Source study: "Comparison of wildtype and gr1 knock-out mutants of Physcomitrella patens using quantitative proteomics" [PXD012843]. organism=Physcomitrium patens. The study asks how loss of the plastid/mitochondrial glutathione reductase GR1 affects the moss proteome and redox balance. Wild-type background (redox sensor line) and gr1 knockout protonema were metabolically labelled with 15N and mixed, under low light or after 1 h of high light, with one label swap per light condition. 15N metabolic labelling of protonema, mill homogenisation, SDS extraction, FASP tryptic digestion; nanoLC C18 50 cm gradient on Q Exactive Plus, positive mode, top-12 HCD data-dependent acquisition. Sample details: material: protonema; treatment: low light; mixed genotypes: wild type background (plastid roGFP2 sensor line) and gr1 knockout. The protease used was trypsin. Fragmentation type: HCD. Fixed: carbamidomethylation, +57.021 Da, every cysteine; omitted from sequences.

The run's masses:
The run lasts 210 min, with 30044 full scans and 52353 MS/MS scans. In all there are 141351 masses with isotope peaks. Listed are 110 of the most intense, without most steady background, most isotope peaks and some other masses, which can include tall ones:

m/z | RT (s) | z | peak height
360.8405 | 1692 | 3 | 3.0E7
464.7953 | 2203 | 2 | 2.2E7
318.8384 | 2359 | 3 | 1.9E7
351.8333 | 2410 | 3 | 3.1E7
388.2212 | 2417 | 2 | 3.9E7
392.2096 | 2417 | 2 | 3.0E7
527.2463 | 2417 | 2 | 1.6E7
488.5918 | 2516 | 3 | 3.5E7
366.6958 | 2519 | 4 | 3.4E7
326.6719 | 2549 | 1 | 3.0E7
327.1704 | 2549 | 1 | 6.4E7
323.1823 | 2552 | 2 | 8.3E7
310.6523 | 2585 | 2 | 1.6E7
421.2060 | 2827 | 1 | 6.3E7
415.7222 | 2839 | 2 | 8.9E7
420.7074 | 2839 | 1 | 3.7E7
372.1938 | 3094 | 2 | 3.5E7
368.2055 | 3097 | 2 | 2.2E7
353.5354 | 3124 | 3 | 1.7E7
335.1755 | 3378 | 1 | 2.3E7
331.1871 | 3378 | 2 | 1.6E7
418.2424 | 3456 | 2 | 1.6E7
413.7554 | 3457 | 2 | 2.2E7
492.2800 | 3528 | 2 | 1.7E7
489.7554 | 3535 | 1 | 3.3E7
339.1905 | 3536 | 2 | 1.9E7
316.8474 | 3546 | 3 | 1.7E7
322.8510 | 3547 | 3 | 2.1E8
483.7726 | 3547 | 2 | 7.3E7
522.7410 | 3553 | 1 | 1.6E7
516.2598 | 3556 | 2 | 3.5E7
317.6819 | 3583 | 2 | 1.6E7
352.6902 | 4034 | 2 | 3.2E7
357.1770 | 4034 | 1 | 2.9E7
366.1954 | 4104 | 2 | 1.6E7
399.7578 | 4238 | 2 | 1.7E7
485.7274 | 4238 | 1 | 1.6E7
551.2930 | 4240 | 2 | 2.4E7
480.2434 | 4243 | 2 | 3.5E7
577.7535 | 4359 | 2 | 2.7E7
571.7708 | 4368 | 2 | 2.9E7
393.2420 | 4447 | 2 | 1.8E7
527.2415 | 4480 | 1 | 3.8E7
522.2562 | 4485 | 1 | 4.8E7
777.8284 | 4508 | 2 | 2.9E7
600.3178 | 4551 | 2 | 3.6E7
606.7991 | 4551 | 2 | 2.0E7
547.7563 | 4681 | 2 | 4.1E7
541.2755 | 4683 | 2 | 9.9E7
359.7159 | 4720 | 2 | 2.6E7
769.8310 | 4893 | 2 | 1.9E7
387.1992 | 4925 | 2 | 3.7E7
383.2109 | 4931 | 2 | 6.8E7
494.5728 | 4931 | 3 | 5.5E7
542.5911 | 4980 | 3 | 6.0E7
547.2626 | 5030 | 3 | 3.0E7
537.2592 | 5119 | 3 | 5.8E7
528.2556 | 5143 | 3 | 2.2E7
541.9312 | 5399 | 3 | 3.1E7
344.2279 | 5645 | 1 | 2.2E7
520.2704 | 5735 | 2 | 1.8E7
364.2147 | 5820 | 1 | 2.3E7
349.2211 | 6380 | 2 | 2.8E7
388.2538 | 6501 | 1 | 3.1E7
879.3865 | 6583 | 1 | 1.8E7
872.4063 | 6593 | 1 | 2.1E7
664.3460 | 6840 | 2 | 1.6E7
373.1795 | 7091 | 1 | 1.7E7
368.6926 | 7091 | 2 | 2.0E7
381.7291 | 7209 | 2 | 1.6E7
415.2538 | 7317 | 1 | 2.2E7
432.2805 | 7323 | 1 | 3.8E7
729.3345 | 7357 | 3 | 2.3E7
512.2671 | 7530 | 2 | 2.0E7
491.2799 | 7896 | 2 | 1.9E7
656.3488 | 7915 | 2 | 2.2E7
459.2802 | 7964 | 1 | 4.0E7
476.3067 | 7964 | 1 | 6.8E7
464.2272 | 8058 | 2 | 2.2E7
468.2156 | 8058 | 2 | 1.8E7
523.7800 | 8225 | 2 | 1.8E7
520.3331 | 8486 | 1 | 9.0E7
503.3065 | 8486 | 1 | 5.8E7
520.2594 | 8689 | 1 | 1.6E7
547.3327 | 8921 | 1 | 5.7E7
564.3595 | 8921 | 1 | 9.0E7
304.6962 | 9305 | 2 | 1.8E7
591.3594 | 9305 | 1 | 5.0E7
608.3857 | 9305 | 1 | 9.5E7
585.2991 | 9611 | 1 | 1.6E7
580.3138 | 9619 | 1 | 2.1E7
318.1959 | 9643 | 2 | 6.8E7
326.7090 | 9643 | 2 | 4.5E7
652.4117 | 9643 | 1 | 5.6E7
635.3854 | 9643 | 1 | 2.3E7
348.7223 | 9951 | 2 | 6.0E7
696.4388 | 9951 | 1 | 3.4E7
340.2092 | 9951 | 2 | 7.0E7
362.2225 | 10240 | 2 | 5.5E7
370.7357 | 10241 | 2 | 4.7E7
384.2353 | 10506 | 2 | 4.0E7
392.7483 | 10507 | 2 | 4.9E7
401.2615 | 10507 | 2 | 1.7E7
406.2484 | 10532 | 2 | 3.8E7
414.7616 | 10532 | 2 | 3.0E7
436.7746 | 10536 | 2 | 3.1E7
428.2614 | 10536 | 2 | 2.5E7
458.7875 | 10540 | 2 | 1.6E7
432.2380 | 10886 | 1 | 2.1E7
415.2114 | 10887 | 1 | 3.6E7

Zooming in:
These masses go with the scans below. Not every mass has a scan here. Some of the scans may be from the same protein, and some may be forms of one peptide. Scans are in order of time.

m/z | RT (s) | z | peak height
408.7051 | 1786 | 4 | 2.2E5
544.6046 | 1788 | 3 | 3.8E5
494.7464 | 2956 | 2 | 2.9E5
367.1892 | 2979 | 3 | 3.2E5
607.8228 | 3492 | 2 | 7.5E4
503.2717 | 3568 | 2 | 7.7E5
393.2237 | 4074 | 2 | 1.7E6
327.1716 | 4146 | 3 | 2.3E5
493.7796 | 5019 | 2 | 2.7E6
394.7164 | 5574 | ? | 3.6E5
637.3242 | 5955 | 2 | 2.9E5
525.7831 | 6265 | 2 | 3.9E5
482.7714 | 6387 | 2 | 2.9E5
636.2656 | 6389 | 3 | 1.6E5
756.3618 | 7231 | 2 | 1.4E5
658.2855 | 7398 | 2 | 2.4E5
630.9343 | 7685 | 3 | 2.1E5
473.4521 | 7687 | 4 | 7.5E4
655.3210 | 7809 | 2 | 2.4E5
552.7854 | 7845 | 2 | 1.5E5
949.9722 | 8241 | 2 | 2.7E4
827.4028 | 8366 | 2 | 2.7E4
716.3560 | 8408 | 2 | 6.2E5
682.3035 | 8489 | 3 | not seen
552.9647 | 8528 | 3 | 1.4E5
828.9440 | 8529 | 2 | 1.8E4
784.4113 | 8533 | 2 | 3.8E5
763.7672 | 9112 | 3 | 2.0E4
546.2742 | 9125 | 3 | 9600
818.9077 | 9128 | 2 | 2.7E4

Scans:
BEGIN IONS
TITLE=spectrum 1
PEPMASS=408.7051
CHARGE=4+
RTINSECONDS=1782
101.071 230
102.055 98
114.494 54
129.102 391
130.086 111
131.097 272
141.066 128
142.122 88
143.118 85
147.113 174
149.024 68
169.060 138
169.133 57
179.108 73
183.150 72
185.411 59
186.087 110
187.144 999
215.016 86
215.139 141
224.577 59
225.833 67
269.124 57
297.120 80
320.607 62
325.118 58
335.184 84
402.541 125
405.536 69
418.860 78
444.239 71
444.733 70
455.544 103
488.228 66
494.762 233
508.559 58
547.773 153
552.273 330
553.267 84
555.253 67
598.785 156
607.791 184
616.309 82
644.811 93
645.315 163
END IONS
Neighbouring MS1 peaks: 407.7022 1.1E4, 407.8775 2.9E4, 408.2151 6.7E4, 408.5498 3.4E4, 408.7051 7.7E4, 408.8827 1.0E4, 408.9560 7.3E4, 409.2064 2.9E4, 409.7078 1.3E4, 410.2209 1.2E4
Peak identities: [(147.11, "y1"), (444.24, "y7++"), (494.76, "y8++"), (552.27, "y9++"), (616.31, "y10++"), (644.81, "y11++"), (215.14, "b2"), (129.10, "y1-H2O"), (130.09, "y1-NH3"), (607.79, "y10-NH3++"), (187.14, "a2"), (101.07, "imm Q"), (102.06, "imm E")]
Interpretation: TIEGQDTDRTDRPK (99%)
Source protein: Peptidyl-prolyl cis-trans isomerase (LOC112276657, A0A2K1IG64)

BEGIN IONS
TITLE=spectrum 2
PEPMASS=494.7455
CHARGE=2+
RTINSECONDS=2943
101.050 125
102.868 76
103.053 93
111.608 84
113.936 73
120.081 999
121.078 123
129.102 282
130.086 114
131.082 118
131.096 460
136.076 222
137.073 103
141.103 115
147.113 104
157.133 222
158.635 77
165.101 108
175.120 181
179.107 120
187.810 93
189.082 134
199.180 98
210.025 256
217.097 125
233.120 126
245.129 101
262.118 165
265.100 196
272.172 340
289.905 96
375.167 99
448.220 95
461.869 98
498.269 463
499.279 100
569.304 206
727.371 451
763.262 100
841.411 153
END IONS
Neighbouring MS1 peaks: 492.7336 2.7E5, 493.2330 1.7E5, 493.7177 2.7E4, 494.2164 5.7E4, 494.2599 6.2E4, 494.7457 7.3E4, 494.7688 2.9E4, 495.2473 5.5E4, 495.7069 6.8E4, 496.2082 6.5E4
Peak identities: [(175.12, "y1"), (272.17, "y2"), (498.27, "y4"), (569.30, "y5"), (727.37, "y7"), (841.41, "y8"), (262.12, "b2"), (120.08, "imm F")]
Interpretation: FNGTAPEPR (99%)
Source protein: Sulfurtransferase (LOC112286790, A9SGZ1)

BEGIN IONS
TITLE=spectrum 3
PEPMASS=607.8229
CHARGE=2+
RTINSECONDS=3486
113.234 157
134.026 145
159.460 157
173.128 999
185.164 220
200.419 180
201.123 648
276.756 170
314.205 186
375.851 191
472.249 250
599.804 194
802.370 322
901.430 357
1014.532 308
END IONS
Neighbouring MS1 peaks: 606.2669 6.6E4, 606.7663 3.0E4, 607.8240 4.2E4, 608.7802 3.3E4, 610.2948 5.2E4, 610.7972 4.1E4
Peak identities: [(472.25, "y5"), (802.37, "y8"), (901.43, "y9"), (1014.53, "y10"), (201.12, "b2"), (314.21, "b3"), (173.13, "a2")]
Interpretation: TVIVDSQGPGNK (90%)
Source protein: Phospholipase D (LOC112291313, A0A2K1JHA5)

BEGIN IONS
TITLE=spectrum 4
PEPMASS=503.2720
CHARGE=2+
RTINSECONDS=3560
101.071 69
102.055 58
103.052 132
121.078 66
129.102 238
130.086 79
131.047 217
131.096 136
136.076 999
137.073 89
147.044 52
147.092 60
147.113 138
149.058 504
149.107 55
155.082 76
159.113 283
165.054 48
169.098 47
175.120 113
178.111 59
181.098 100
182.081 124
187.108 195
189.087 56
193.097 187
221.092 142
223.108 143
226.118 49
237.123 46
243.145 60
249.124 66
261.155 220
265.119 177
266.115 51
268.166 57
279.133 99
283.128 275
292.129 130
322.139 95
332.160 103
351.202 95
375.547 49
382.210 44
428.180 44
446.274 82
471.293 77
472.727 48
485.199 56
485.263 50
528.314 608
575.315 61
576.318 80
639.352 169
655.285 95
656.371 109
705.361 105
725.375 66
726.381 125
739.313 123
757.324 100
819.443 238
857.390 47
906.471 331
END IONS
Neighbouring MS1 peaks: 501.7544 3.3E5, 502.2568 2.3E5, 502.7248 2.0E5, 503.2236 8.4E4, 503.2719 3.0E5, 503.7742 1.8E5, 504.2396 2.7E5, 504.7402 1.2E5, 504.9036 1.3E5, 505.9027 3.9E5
Peak identities: [(147.11, "y1"), (261.16, "y2"), (471.29, "y4"), (528.31, "y5"), (656.37, "y6"), (819.44, "y7"), (906.47, "y8"), (187.11, "b2"), (129.10, "y1-H2O"), (130.09, "y1-NH3"), (243.15, "y2-H2O"), (639.35, "y6-NH3"), (169.10, "b2-H2O"), (332.16, "b3-H2O"), (159.11, "a2"), (155.08, "int(GP)"), (268.17, "int(GPI)"), (292.13, "int(YQ)"), (382.21, "int(GPIN)"), (101.07, "imm Q"), (136.08, "imm Y")]
Interpretation: VSYQGPINK (99%)
Source protein: DUF1579 domain-containing protein (PHYPA_026103, A0A2K1IRS8)

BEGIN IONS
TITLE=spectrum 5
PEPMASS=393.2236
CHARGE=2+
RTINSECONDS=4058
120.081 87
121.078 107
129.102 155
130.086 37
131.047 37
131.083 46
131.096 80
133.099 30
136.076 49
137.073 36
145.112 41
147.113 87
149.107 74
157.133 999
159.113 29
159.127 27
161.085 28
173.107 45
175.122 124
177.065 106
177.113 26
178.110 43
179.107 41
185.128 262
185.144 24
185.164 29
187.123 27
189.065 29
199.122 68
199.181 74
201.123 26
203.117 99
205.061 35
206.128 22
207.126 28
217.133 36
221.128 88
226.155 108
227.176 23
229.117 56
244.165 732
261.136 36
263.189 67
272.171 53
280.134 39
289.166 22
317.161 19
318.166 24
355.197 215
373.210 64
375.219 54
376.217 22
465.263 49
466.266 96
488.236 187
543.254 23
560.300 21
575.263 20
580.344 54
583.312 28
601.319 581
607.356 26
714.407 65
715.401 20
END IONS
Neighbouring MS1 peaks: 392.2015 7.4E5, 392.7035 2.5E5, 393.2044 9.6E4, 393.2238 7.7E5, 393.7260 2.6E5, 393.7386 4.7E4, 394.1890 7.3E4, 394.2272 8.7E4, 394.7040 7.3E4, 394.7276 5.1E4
Peak identities: [(147.11, "y1"), (244.17, "y2"), (373.21, "y3"), (488.24, "y4"), (601.32, "y5"), (714.41, "y6"), (185.13, "b2"), (129.10, "y1-H2O"), (130.09, "y1-NH3"), (226.16, "y2-H2O"), (355.20, "y3-H2O"), (583.31, "y5-H2O"), (157.13, "a2"), (199.18, "int(LL-CO)"), (201.12, "int(LD-CO)"), (227.18, "int(LL)"), (229.12, "int(LD)")]
Interpretation: ALLDEPK (99%)
Source protein: L-ascorbate peroxidase (LOC112273527, A0A7I4C0D3)

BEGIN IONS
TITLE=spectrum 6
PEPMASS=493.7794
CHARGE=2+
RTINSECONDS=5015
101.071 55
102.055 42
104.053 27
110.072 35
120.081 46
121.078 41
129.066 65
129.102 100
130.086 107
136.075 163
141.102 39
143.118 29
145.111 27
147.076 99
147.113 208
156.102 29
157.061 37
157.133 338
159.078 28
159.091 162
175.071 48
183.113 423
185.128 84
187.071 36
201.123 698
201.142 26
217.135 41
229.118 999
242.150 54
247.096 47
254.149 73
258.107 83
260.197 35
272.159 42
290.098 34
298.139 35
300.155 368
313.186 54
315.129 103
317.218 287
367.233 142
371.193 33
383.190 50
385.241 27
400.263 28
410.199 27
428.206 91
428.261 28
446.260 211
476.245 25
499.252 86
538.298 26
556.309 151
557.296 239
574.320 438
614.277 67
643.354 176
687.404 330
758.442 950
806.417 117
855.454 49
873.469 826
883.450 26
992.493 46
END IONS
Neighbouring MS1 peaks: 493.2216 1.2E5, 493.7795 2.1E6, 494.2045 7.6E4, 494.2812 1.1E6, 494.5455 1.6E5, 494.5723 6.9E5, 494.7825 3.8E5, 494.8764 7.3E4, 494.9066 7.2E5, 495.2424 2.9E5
Peak identities: [(147.11, "y1"), (260.20, "y2"), (317.22, "y3"), (446.26, "y4"), (574.32, "y5"), (687.40, "y6"), (758.44, "y7"), (873.47, "y8"), (229.12, "b2"), (300.16, "b3"), (129.10, "y1-H2O"), (130.09, "y1-NH3"), (556.31, "y5-H2O"), (557.30, "y5-NH3"), (855.45, "y8-H2O"), (201.12, "a2"), (272.16, "a3"), (157.13, "int(AI-CO)"), (159.08, "int(DA-CO)"), (185.13, "int(AI)"), (187.07, "int(DA)"), (242.15, "int(IQ)"), (258.11, "int(QE)"), (313.19, "int(AIQ)"), (315.13, "int(QEG)"), (371.19, "int(IQE)"), (101.07, "imm Q"), (102.06, "imm E")]
Interpretation: LDAIQEGIK (99%)
Source protein: ATP synthase epsilon chain, chloroplastic (atpE, Q6YXR2)
Probably mixed in: SSDSIWYGADRPK, 3+, precursor 494.57. Ions: b2 175.07, b3 290.10, y3 400.26, y6 643.35, y7 806.42, y8 992.49

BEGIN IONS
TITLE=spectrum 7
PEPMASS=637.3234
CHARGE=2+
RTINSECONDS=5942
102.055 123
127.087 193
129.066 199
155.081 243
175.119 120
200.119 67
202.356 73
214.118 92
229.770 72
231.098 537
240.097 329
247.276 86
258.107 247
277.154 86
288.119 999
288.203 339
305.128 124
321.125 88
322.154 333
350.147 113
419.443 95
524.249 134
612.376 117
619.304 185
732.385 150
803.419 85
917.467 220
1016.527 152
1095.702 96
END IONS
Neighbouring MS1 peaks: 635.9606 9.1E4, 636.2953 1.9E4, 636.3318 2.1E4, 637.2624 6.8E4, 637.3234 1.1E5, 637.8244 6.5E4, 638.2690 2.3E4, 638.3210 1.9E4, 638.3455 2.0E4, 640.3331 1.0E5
Peak identities: [(175.12, "y1"), (288.20, "y2"), (619.30, "y5"), (732.39, "y6"), (803.42, "y7"), (917.47, "y8"), (1016.53, "y9"), (258.11, "b2"), (240.10, "b2-H2O"), (524.25, "b5-H2O"), (102.06, "a1")]
Interpretation: EQVNALSEDLR (99%)
Source protein: Citrate synthase (LOC112290662, A9RZ27)

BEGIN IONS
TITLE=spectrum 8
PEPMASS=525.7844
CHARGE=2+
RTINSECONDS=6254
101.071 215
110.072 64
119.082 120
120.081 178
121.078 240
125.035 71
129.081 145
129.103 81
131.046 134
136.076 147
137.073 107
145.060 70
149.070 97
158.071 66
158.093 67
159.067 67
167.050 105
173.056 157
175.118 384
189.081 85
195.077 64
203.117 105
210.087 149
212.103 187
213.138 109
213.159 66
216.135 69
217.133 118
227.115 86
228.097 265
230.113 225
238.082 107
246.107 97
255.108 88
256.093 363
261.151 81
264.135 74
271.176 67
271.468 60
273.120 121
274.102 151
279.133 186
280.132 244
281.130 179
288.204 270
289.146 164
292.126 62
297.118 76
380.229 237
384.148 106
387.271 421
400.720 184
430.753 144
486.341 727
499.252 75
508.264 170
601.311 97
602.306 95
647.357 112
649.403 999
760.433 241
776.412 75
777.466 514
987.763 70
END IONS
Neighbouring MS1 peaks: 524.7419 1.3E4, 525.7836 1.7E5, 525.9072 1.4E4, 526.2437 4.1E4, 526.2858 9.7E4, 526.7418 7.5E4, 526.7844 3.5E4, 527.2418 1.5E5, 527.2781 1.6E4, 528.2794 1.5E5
Peak identities: [(175.12, "y1"), (288.20, "y2"), (387.27, "y3"), (486.34, "y4"), (649.40, "y5"), (777.47, "y6"), (173.06, "b2"), (274.10, "b3"), (158.09, "y1-NH3"), (271.18, "y2-NH3"), (760.43, "y6-NH3"), (430.75, "y7-H2O++"), (256.09, "b3-H2O"), (384.15, "b4-H2O"), (145.06, "a2"), (246.11, "a3"), (212.10, "int(TQ-H2O)"), (213.16, "int(VL)"), (230.11, "int(TQ)"), (264.14, "int(QY-CO)"), (292.13, "int(QY)"), (101.07, "imm Q"), (136.08, "imm Y")]
Interpretation: DGTQYVVLR (99%)
Source protein: 20 kDa chaperonin, chloroplastic (LOC112272813, A0A2K1IX56)

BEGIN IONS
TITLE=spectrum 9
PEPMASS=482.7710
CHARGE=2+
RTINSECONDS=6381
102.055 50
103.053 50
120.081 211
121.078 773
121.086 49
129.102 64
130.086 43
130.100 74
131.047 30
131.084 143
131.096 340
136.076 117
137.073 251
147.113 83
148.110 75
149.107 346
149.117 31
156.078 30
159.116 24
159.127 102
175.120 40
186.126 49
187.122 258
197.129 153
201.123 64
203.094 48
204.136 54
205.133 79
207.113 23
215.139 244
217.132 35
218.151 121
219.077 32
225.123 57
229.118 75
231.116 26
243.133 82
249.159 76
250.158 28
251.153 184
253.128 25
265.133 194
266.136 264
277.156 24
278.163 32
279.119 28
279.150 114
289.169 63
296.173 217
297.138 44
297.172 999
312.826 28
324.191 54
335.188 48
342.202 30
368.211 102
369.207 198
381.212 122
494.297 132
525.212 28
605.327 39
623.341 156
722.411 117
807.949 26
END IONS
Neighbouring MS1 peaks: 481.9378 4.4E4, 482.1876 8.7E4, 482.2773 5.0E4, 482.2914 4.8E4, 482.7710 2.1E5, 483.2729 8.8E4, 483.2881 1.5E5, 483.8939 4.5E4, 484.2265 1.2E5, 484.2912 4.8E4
Peak identities: [(147.11, "y1"), (218.15, "y2"), (381.21, "y3"), (494.30, "y4"), (623.34, "y5"), (722.41, "y6"), (243.13, "b2"), (342.20, "b3"), (129.10, "y1-H2O"), (130.09, "y1-NH3"), (201.12, "y2-NH3"), (605.33, "y5-H2O"), (225.12, "b2-H2O"), (324.19, "b3-H2O"), (102.06, "a1"), (215.14, "a2"), (136.08, "imm Y")]
Interpretation: ELVELYAK (99%)
Source protein: L-ascorbate peroxidase (LOC112273527, A0A7I4C0D3)

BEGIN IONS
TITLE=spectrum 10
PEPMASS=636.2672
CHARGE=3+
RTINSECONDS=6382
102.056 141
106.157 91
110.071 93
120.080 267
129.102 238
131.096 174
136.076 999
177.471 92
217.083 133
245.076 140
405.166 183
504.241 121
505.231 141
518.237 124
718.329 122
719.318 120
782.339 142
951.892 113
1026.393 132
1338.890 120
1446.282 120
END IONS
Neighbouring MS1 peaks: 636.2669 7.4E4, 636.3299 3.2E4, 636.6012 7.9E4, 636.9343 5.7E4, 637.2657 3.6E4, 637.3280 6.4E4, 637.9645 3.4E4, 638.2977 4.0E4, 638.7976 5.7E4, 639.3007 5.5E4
Peak identities: [(518.24, "y4"), (718.33, "y6"), (245.08, "b2"), (782.34, "b6"), (1026.39, "b8"), (129.10, "y1-H2O"), (217.08, "a2"), (102.06, "imm E"), (110.07, "imm H"), (120.08, "imm F"), (136.08, "imm Y")]
Interpretation: DEDKFFEDYAESHM[Oxidation]K (90%)
Source protein: L-ascorbate peroxidase (LOC112273527, A0A7I4C0D3)

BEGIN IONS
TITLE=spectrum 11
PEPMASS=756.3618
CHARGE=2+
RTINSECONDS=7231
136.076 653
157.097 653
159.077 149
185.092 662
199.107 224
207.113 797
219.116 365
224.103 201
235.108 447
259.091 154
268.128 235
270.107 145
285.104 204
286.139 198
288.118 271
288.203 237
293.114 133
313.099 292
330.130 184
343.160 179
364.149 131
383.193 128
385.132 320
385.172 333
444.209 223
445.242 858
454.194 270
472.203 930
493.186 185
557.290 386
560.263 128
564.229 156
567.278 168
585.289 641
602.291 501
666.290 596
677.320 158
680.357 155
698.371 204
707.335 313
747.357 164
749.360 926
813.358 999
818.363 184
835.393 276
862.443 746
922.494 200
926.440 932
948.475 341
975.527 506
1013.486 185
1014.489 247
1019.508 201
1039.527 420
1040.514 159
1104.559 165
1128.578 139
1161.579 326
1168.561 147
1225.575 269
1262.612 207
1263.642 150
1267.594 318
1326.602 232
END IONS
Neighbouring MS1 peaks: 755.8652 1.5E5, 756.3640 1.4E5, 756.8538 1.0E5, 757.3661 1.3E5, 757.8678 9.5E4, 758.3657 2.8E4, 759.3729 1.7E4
Peak identities: [(445.24, "y4"), (560.26, "y5"), (707.34, "y6"), (835.39, "y7"), (948.48, "y8"), (1019.51, "y9"), (235.11, "b2"), (364.15, "b3"), (493.19, "b4"), (564.23, "b5"), (677.32, "b6"), (818.36, "y7-NH3"), (207.11, "a2"), (747.36, "parent-H2O++"), (330.13, "int(EEA)"), (136.08, "imm Y")]
Interpretation: AYEEALQFDPSNK (90%)
Source protein: Uncharacterized protein (LOC112277583, A0A7I4D4W2)
Probably mixed in: SPTGEIIFGGETM[Oxidation]R, 2+, precursor 755.87. Ions: b2 185.09, b3 286.14, b4 343.16, b5 472.20, b6 585.29, y6 666.29, b7 698.37, y7 813.36, y8 926.44, y9 1039.53, y10 1168.56

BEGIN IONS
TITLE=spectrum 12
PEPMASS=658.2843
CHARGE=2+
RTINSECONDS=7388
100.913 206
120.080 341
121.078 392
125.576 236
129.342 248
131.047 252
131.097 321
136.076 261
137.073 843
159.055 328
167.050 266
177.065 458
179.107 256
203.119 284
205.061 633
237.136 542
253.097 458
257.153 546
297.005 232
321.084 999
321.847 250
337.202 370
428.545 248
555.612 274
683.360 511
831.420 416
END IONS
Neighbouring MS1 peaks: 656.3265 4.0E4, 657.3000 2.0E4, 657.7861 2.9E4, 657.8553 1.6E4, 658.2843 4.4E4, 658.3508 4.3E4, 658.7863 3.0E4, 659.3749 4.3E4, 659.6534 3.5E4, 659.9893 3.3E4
Peak identities: none made
Interpretation: no peptide assigned

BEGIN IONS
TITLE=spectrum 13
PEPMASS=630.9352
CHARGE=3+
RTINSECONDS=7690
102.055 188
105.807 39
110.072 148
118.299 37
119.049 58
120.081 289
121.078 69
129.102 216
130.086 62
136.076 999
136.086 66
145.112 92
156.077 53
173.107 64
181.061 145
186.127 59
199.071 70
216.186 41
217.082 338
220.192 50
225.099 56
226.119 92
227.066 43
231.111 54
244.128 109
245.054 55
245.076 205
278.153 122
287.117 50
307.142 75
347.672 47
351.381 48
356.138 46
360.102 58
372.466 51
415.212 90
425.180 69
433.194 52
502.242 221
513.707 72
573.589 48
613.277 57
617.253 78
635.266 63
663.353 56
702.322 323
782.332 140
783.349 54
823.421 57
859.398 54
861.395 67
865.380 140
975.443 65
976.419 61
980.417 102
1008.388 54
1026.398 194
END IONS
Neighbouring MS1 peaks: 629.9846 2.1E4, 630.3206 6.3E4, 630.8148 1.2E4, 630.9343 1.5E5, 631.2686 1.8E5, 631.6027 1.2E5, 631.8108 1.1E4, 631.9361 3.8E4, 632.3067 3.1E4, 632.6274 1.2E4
Against scan 10, this peptide measures about 16.00 Da lighter. Shared peaks include scan 10's b2, b6 and b8. Shifted by that mass: scan 10's y4 to 502.24, y6 to 702.32.
Peak identities: [(278.15, "y2"), (415.21, "y3"), (502.24, "y4"), (702.32, "y6"), (865.38, "y7"), (433.19, "y7++"), (980.42, "y8"), (245.08, "b2"), (360.10, "b3"), (635.27, "b5"), (782.33, "b6"), (1026.40, "b8"), (513.71, "b8++"), (129.10, "y1-H2O"), (130.09, "y1-NH3"), (613.28, "y5-H2O"), (307.14, "y5-H2O++"), (227.07, "b2-H2O"), (617.25, "b5-H2O"), (1008.39, "b8-H2O"), (217.08, "a2"), (225.10, "int(SH)"), (244.13, "int(DK)"), (356.14, "int(SHM)"), (425.18, "int(AESH)"), (102.06, "imm E"), (110.07, "imm H"), (120.08, "imm F"), (136.08, "imm Y")]
Interpretation: DEDKFFEDYAESHMK (99%)
Source protein: L-ascorbate peroxidase (LOC112273527, A0A7I4C0D3)

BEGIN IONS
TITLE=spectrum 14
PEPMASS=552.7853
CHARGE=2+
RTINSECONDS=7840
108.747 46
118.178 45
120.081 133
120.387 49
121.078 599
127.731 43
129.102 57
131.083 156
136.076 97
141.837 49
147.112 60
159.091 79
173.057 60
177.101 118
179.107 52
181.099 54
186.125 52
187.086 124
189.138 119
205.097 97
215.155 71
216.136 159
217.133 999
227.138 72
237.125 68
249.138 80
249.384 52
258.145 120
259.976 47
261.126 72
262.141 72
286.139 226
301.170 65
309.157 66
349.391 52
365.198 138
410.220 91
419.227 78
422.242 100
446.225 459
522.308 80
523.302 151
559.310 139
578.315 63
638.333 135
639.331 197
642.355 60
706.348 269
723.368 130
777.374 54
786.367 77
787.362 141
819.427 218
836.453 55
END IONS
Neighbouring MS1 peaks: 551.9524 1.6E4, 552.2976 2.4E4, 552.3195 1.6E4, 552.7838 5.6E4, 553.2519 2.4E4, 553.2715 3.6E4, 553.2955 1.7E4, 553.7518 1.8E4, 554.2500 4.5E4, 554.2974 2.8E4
Peak identities: [(147.11, "y1"), (262.14, "y2"), (446.23, "y4"), (559.31, "y5"), (706.35, "y6"), (819.43, "y7"), (410.22, "y7++"), (173.06, "b2"), (286.14, "b3"), (129.10, "y1-H2O"), (258.15, "a3")]
Interpretation: DGLIM[Oxidation]LPSDK (99%)
Source protein: L-ascorbate peroxidase (LOC112273527, A0A7I4C0D3)

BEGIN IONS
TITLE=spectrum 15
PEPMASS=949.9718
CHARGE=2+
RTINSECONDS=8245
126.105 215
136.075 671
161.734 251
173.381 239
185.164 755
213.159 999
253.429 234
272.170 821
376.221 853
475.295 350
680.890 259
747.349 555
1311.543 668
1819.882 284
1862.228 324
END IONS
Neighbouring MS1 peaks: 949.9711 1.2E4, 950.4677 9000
Peak identities: [(272.17, "y2"), (213.16, "b2"), (376.22, "b3"), (475.30, "b4"), (185.16, "a2"), (136.08, "imm Y")]
Interpretation: LVYVIANNEM[Oxidation]DYSVPR (90%)
Source protein: glycerophosphodiester phosphodiesterase (LOC112276983, A0A2K1L345)

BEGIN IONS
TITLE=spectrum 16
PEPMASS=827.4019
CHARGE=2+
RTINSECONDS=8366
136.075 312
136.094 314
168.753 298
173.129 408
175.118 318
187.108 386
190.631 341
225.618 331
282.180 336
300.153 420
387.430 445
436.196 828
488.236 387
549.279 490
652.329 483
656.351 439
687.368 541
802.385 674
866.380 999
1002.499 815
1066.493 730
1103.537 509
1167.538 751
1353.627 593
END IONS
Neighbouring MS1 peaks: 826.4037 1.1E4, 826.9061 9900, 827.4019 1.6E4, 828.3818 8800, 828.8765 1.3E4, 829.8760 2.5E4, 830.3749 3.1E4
Peak identities: [(175.12, "y1"), (436.20, "y4"), (549.28, "y5"), (866.38, "y8"), (1066.49, "y10"), (1167.54, "y11"), (1353.63, "y13"), (187.11, "b2"), (802.39, "y8-CH4SO"), (1002.50, "y10-CH4SO"), (282.18, "b3-H2O"), (300.15, "int(LGE)")]
Interpretation: VSLGETTVDMAIGGM[Oxidation]R selected as M+1 (99%)
Source protein: Citrate synthase (LOC112290662, A9RZ27)

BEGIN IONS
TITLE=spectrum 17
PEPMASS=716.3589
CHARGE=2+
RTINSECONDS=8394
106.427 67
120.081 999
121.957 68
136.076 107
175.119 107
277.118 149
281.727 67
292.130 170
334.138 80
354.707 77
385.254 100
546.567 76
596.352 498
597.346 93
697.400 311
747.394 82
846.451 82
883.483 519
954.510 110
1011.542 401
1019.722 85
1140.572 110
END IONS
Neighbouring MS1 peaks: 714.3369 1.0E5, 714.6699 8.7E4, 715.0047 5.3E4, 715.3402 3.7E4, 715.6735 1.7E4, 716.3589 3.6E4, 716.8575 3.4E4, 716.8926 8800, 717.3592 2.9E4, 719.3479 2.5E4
Peak identities: [(175.12, "y1"), (385.25, "y3"), (596.35, "y5"), (697.40, "y6"), (883.48, "y7"), (954.51, "y8"), (1011.54, "y9"), (1140.57, "y10"), (292.13, "b3"), (277.12, "int(FE)"), (334.14, "int(GFE)"), (120.08, "imm F")]
Interpretation: SGFEGAWTPNPLR (99%)
Source protein: L-ascorbate peroxidase (LOC112273527, A0A7I4C0D3)

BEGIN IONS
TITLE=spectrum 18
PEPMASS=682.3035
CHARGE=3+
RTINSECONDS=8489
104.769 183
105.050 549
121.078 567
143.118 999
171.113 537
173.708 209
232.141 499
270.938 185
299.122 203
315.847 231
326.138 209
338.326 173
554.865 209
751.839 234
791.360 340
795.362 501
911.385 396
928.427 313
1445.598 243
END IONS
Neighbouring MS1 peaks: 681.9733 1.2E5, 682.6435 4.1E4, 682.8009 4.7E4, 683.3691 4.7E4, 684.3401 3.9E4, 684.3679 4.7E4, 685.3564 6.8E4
Peak identities: [(232.14, "y2"), (791.36, "y7"), (928.43, "y8"), (751.84, "y12++"), (171.11, "b2"), (143.12, "a2")]
Interpretation: AVEN[Deamidated]AGCDWIHVDVMDGR (60%) or AVENAGCDWIHVDVMDGR selected as M+1 (30%)
Source protein: ribulose-phosphate 3-epimerase (LOC112288549, A0A2K1JTH0)

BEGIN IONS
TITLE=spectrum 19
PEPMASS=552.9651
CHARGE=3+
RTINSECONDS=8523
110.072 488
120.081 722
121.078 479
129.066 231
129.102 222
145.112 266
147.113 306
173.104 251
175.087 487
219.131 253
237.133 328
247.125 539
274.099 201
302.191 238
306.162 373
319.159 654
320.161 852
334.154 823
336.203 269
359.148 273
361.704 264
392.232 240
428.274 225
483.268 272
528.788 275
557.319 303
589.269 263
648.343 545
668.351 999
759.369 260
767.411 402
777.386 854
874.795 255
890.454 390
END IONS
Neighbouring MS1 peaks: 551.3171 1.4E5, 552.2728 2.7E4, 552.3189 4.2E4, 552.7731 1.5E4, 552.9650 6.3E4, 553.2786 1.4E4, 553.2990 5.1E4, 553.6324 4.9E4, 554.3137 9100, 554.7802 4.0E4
Peak identities: [(147.11, "y1"), (648.34, "y6"), (777.39, "y7"), (890.45, "y8"), (237.13, "b2"), (336.20, "b3"), (483.27, "b4"), (668.35, "b6"), (767.41, "b7"), (129.10, "y1-H2O"), (759.37, "y7-H2O"), (110.07, "imm H"), (120.08, "imm F")]
Interpretation: HVVFGQVIEGMDVVK (99%)
Source protein: Peptidyl-prolyl cis-trans isomerase (LOC112276657, A0A2K1IG64)

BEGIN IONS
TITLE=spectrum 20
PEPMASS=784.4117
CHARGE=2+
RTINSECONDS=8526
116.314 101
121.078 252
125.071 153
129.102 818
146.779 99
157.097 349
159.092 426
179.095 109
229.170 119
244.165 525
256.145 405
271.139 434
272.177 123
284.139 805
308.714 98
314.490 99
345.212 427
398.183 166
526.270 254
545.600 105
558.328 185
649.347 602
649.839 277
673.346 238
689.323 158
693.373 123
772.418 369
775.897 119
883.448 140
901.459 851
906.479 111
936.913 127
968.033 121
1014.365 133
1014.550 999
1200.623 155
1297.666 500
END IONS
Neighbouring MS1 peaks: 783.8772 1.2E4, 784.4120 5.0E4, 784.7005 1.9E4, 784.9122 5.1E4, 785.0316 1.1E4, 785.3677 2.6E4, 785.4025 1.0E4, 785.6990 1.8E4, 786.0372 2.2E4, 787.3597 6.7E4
Peak identities: [(244.17, "y2"), (345.21, "y3"), (558.33, "y6"), (673.35, "y7"), (772.42, "y8"), (901.46, "y9"), (1014.55, "y10"), (1200.62, "y11"), (1297.67, "y12"), (649.35, "y12++"), (157.10, "b2"), (271.14, "b3"), (883.45, "y9-H2O"), (129.10, "a2"), (775.90, "parent-NH3++"), (256.15, "int(PW-CO)"), (284.14, "int(PW)"), (398.18, "int(NPW)"), (159.09, "imm W")]
Interpretation: GVNPWIEVDGGVTPK (99%)
Source protein: ribulose-phosphate 3-epimerase (LOC112288549, A0A2K1JTH0)

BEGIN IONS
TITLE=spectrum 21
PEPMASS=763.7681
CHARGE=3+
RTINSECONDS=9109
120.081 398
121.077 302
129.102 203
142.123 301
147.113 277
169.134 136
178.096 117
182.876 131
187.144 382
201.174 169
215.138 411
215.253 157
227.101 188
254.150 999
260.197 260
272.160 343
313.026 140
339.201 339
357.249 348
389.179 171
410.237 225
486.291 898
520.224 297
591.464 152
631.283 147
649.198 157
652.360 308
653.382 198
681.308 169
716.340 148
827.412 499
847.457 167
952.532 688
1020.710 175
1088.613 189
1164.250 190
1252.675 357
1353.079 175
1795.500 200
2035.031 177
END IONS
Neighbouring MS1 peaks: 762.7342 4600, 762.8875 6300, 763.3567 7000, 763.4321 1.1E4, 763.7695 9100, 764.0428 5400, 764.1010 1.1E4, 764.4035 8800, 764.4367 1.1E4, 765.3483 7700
Peak identities: none made
Interpretation: not identified

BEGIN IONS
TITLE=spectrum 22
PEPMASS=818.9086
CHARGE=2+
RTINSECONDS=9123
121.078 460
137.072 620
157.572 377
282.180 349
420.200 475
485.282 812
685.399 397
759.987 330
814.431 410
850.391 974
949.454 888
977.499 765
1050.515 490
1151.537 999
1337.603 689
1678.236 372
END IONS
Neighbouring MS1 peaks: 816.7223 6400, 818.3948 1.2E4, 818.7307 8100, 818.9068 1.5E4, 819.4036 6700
Peak identities: [(420.20, "y4"), (850.39, "y8"), (949.45, "y9"), (1050.52, "y10"), (1151.54, "y11"), (1337.60, "y13"), (282.18, "b3-H2O")]
Interpretation: VSLGETTVDMAIGGMR (90%)
Source protein: Citrate synthase (LOC112290662, A9RZ27)

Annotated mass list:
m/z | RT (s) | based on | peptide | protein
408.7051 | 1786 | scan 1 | TIEGQDTDRTDRPK | Peptidyl-prolyl cis-trans isomerase (A0A2K1IG64)
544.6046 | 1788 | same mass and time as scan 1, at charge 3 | TIEGQDTDRTDRPK | Peptidyl-prolyl cis-trans isomerase (A0A2K1IG64)
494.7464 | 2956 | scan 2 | FNGTAPEPR | Sulfurtransferase (A9SGZ1)
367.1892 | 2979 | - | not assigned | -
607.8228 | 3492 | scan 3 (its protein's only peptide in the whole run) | TVIVDSQGPGNK | Phospholipase D (A0A2K1JHA5) (rests on one peptide)
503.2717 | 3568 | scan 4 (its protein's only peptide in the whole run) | VSYQGPINK | DUF1579 domain-containing protein (A0A2K1IRS8) (rests on one peptide)
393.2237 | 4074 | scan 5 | ALLDEPK | L-ascorbate peroxidase (A0A7I4C0D3)
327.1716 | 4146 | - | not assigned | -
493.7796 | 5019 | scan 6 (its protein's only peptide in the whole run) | LDAIQEGIK | atpE (rests on one peptide)
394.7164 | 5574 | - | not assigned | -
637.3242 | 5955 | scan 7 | EQVNALSEDLR | Citrate synthase (A9RZ27)
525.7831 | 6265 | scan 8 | DGTQYVVLR | 20 kDa chaperonin, chloroplastic (A0A2K1IX56)
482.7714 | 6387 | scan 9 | ELVELYAK | L-ascorbate peroxidase (A0A7I4C0D3)
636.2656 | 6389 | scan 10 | DEDKFFEDYAESHM[Oxidation]K | L-ascorbate peroxidase (A0A7I4C0D3)
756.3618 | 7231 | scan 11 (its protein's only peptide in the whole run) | AYEEALQFDPSNK | Uncharacterized protein (A0A7I4D4W2) (rests on one peptide)
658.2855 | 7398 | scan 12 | not assigned | -
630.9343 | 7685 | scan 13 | DEDKFFEDYAESHMK | L-ascorbate peroxidase (A0A7I4C0D3)
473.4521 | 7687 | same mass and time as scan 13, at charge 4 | DEDKFFEDYAESHMK | L-ascorbate peroxidase (A0A7I4C0D3)
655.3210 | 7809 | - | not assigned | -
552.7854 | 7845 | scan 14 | DGLIM[Oxidation]LPSDK | L-ascorbate peroxidase (A0A7I4C0D3)
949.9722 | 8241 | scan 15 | LVYVIANNEM[Oxidation]DYSVPR | glycerophosphodiester phosphodiesterase (A0A2K1L345)
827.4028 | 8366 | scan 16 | VSLGETTVDMAIGGM[Oxidation]R selected as M+1 | Citrate synthase (A9RZ27)
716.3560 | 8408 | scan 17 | SGFEGAWTPNPLR | L-ascorbate peroxidase (A0A7I4C0D3)
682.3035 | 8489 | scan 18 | AVEN[Deamidated]AGCDWIHVDVMDGR (uncertain) | ribulose-phosphate 3-epimerase (A0A2K1JTH0)
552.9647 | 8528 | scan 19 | HVVFGQVIEGMDVVK | Peptidyl-prolyl cis-trans isomerase (A0A2K1IG64)
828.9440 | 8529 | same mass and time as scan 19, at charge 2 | HVVFGQVIEGMDVVK | Peptidyl-prolyl cis-trans isomerase (A0A2K1IG64)
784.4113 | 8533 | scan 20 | GVNPWIEVDGGVTPK | ribulose-phosphate 3-epimerase (A0A2K1JTH0)
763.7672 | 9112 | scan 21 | not assigned | -
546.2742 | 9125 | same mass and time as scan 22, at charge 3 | VSLGETTVDMAIGGMR | Citrate synthase (A9RZ27)
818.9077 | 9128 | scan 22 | VSLGETTVDMAIGGMR | Citrate synthase (A9RZ27)

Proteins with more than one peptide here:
- Scans 1 and 19: 2 peptides of Peptidyl-prolyl cis-trans isomerase (LOC112276657, A0A2K1IG64). These scans cover residues 208-236 of its 247 residues.
- Scans 5, 9, 10, 13, 14 and 17: 5 peptides of L-ascorbate peroxidase (LOC112273527, A0A7I4C0D3). These scans cover residues 176-188, 203-219 and 222-244 of its 253 residues.
- Scans 7, 16 and 22: 2 peptides of Citrate synthase (LOC112290662, A9RZ27). These scans cover residues 60-75 and 134-144 of its 470 residues.
- Scans 18 and 20: 2 peptides of ribulose-phosphate 3-epimerase (LOC112288549, A0A2K1JTH0). These scans cover residues 82-99 and 228-242 of its 287 residues.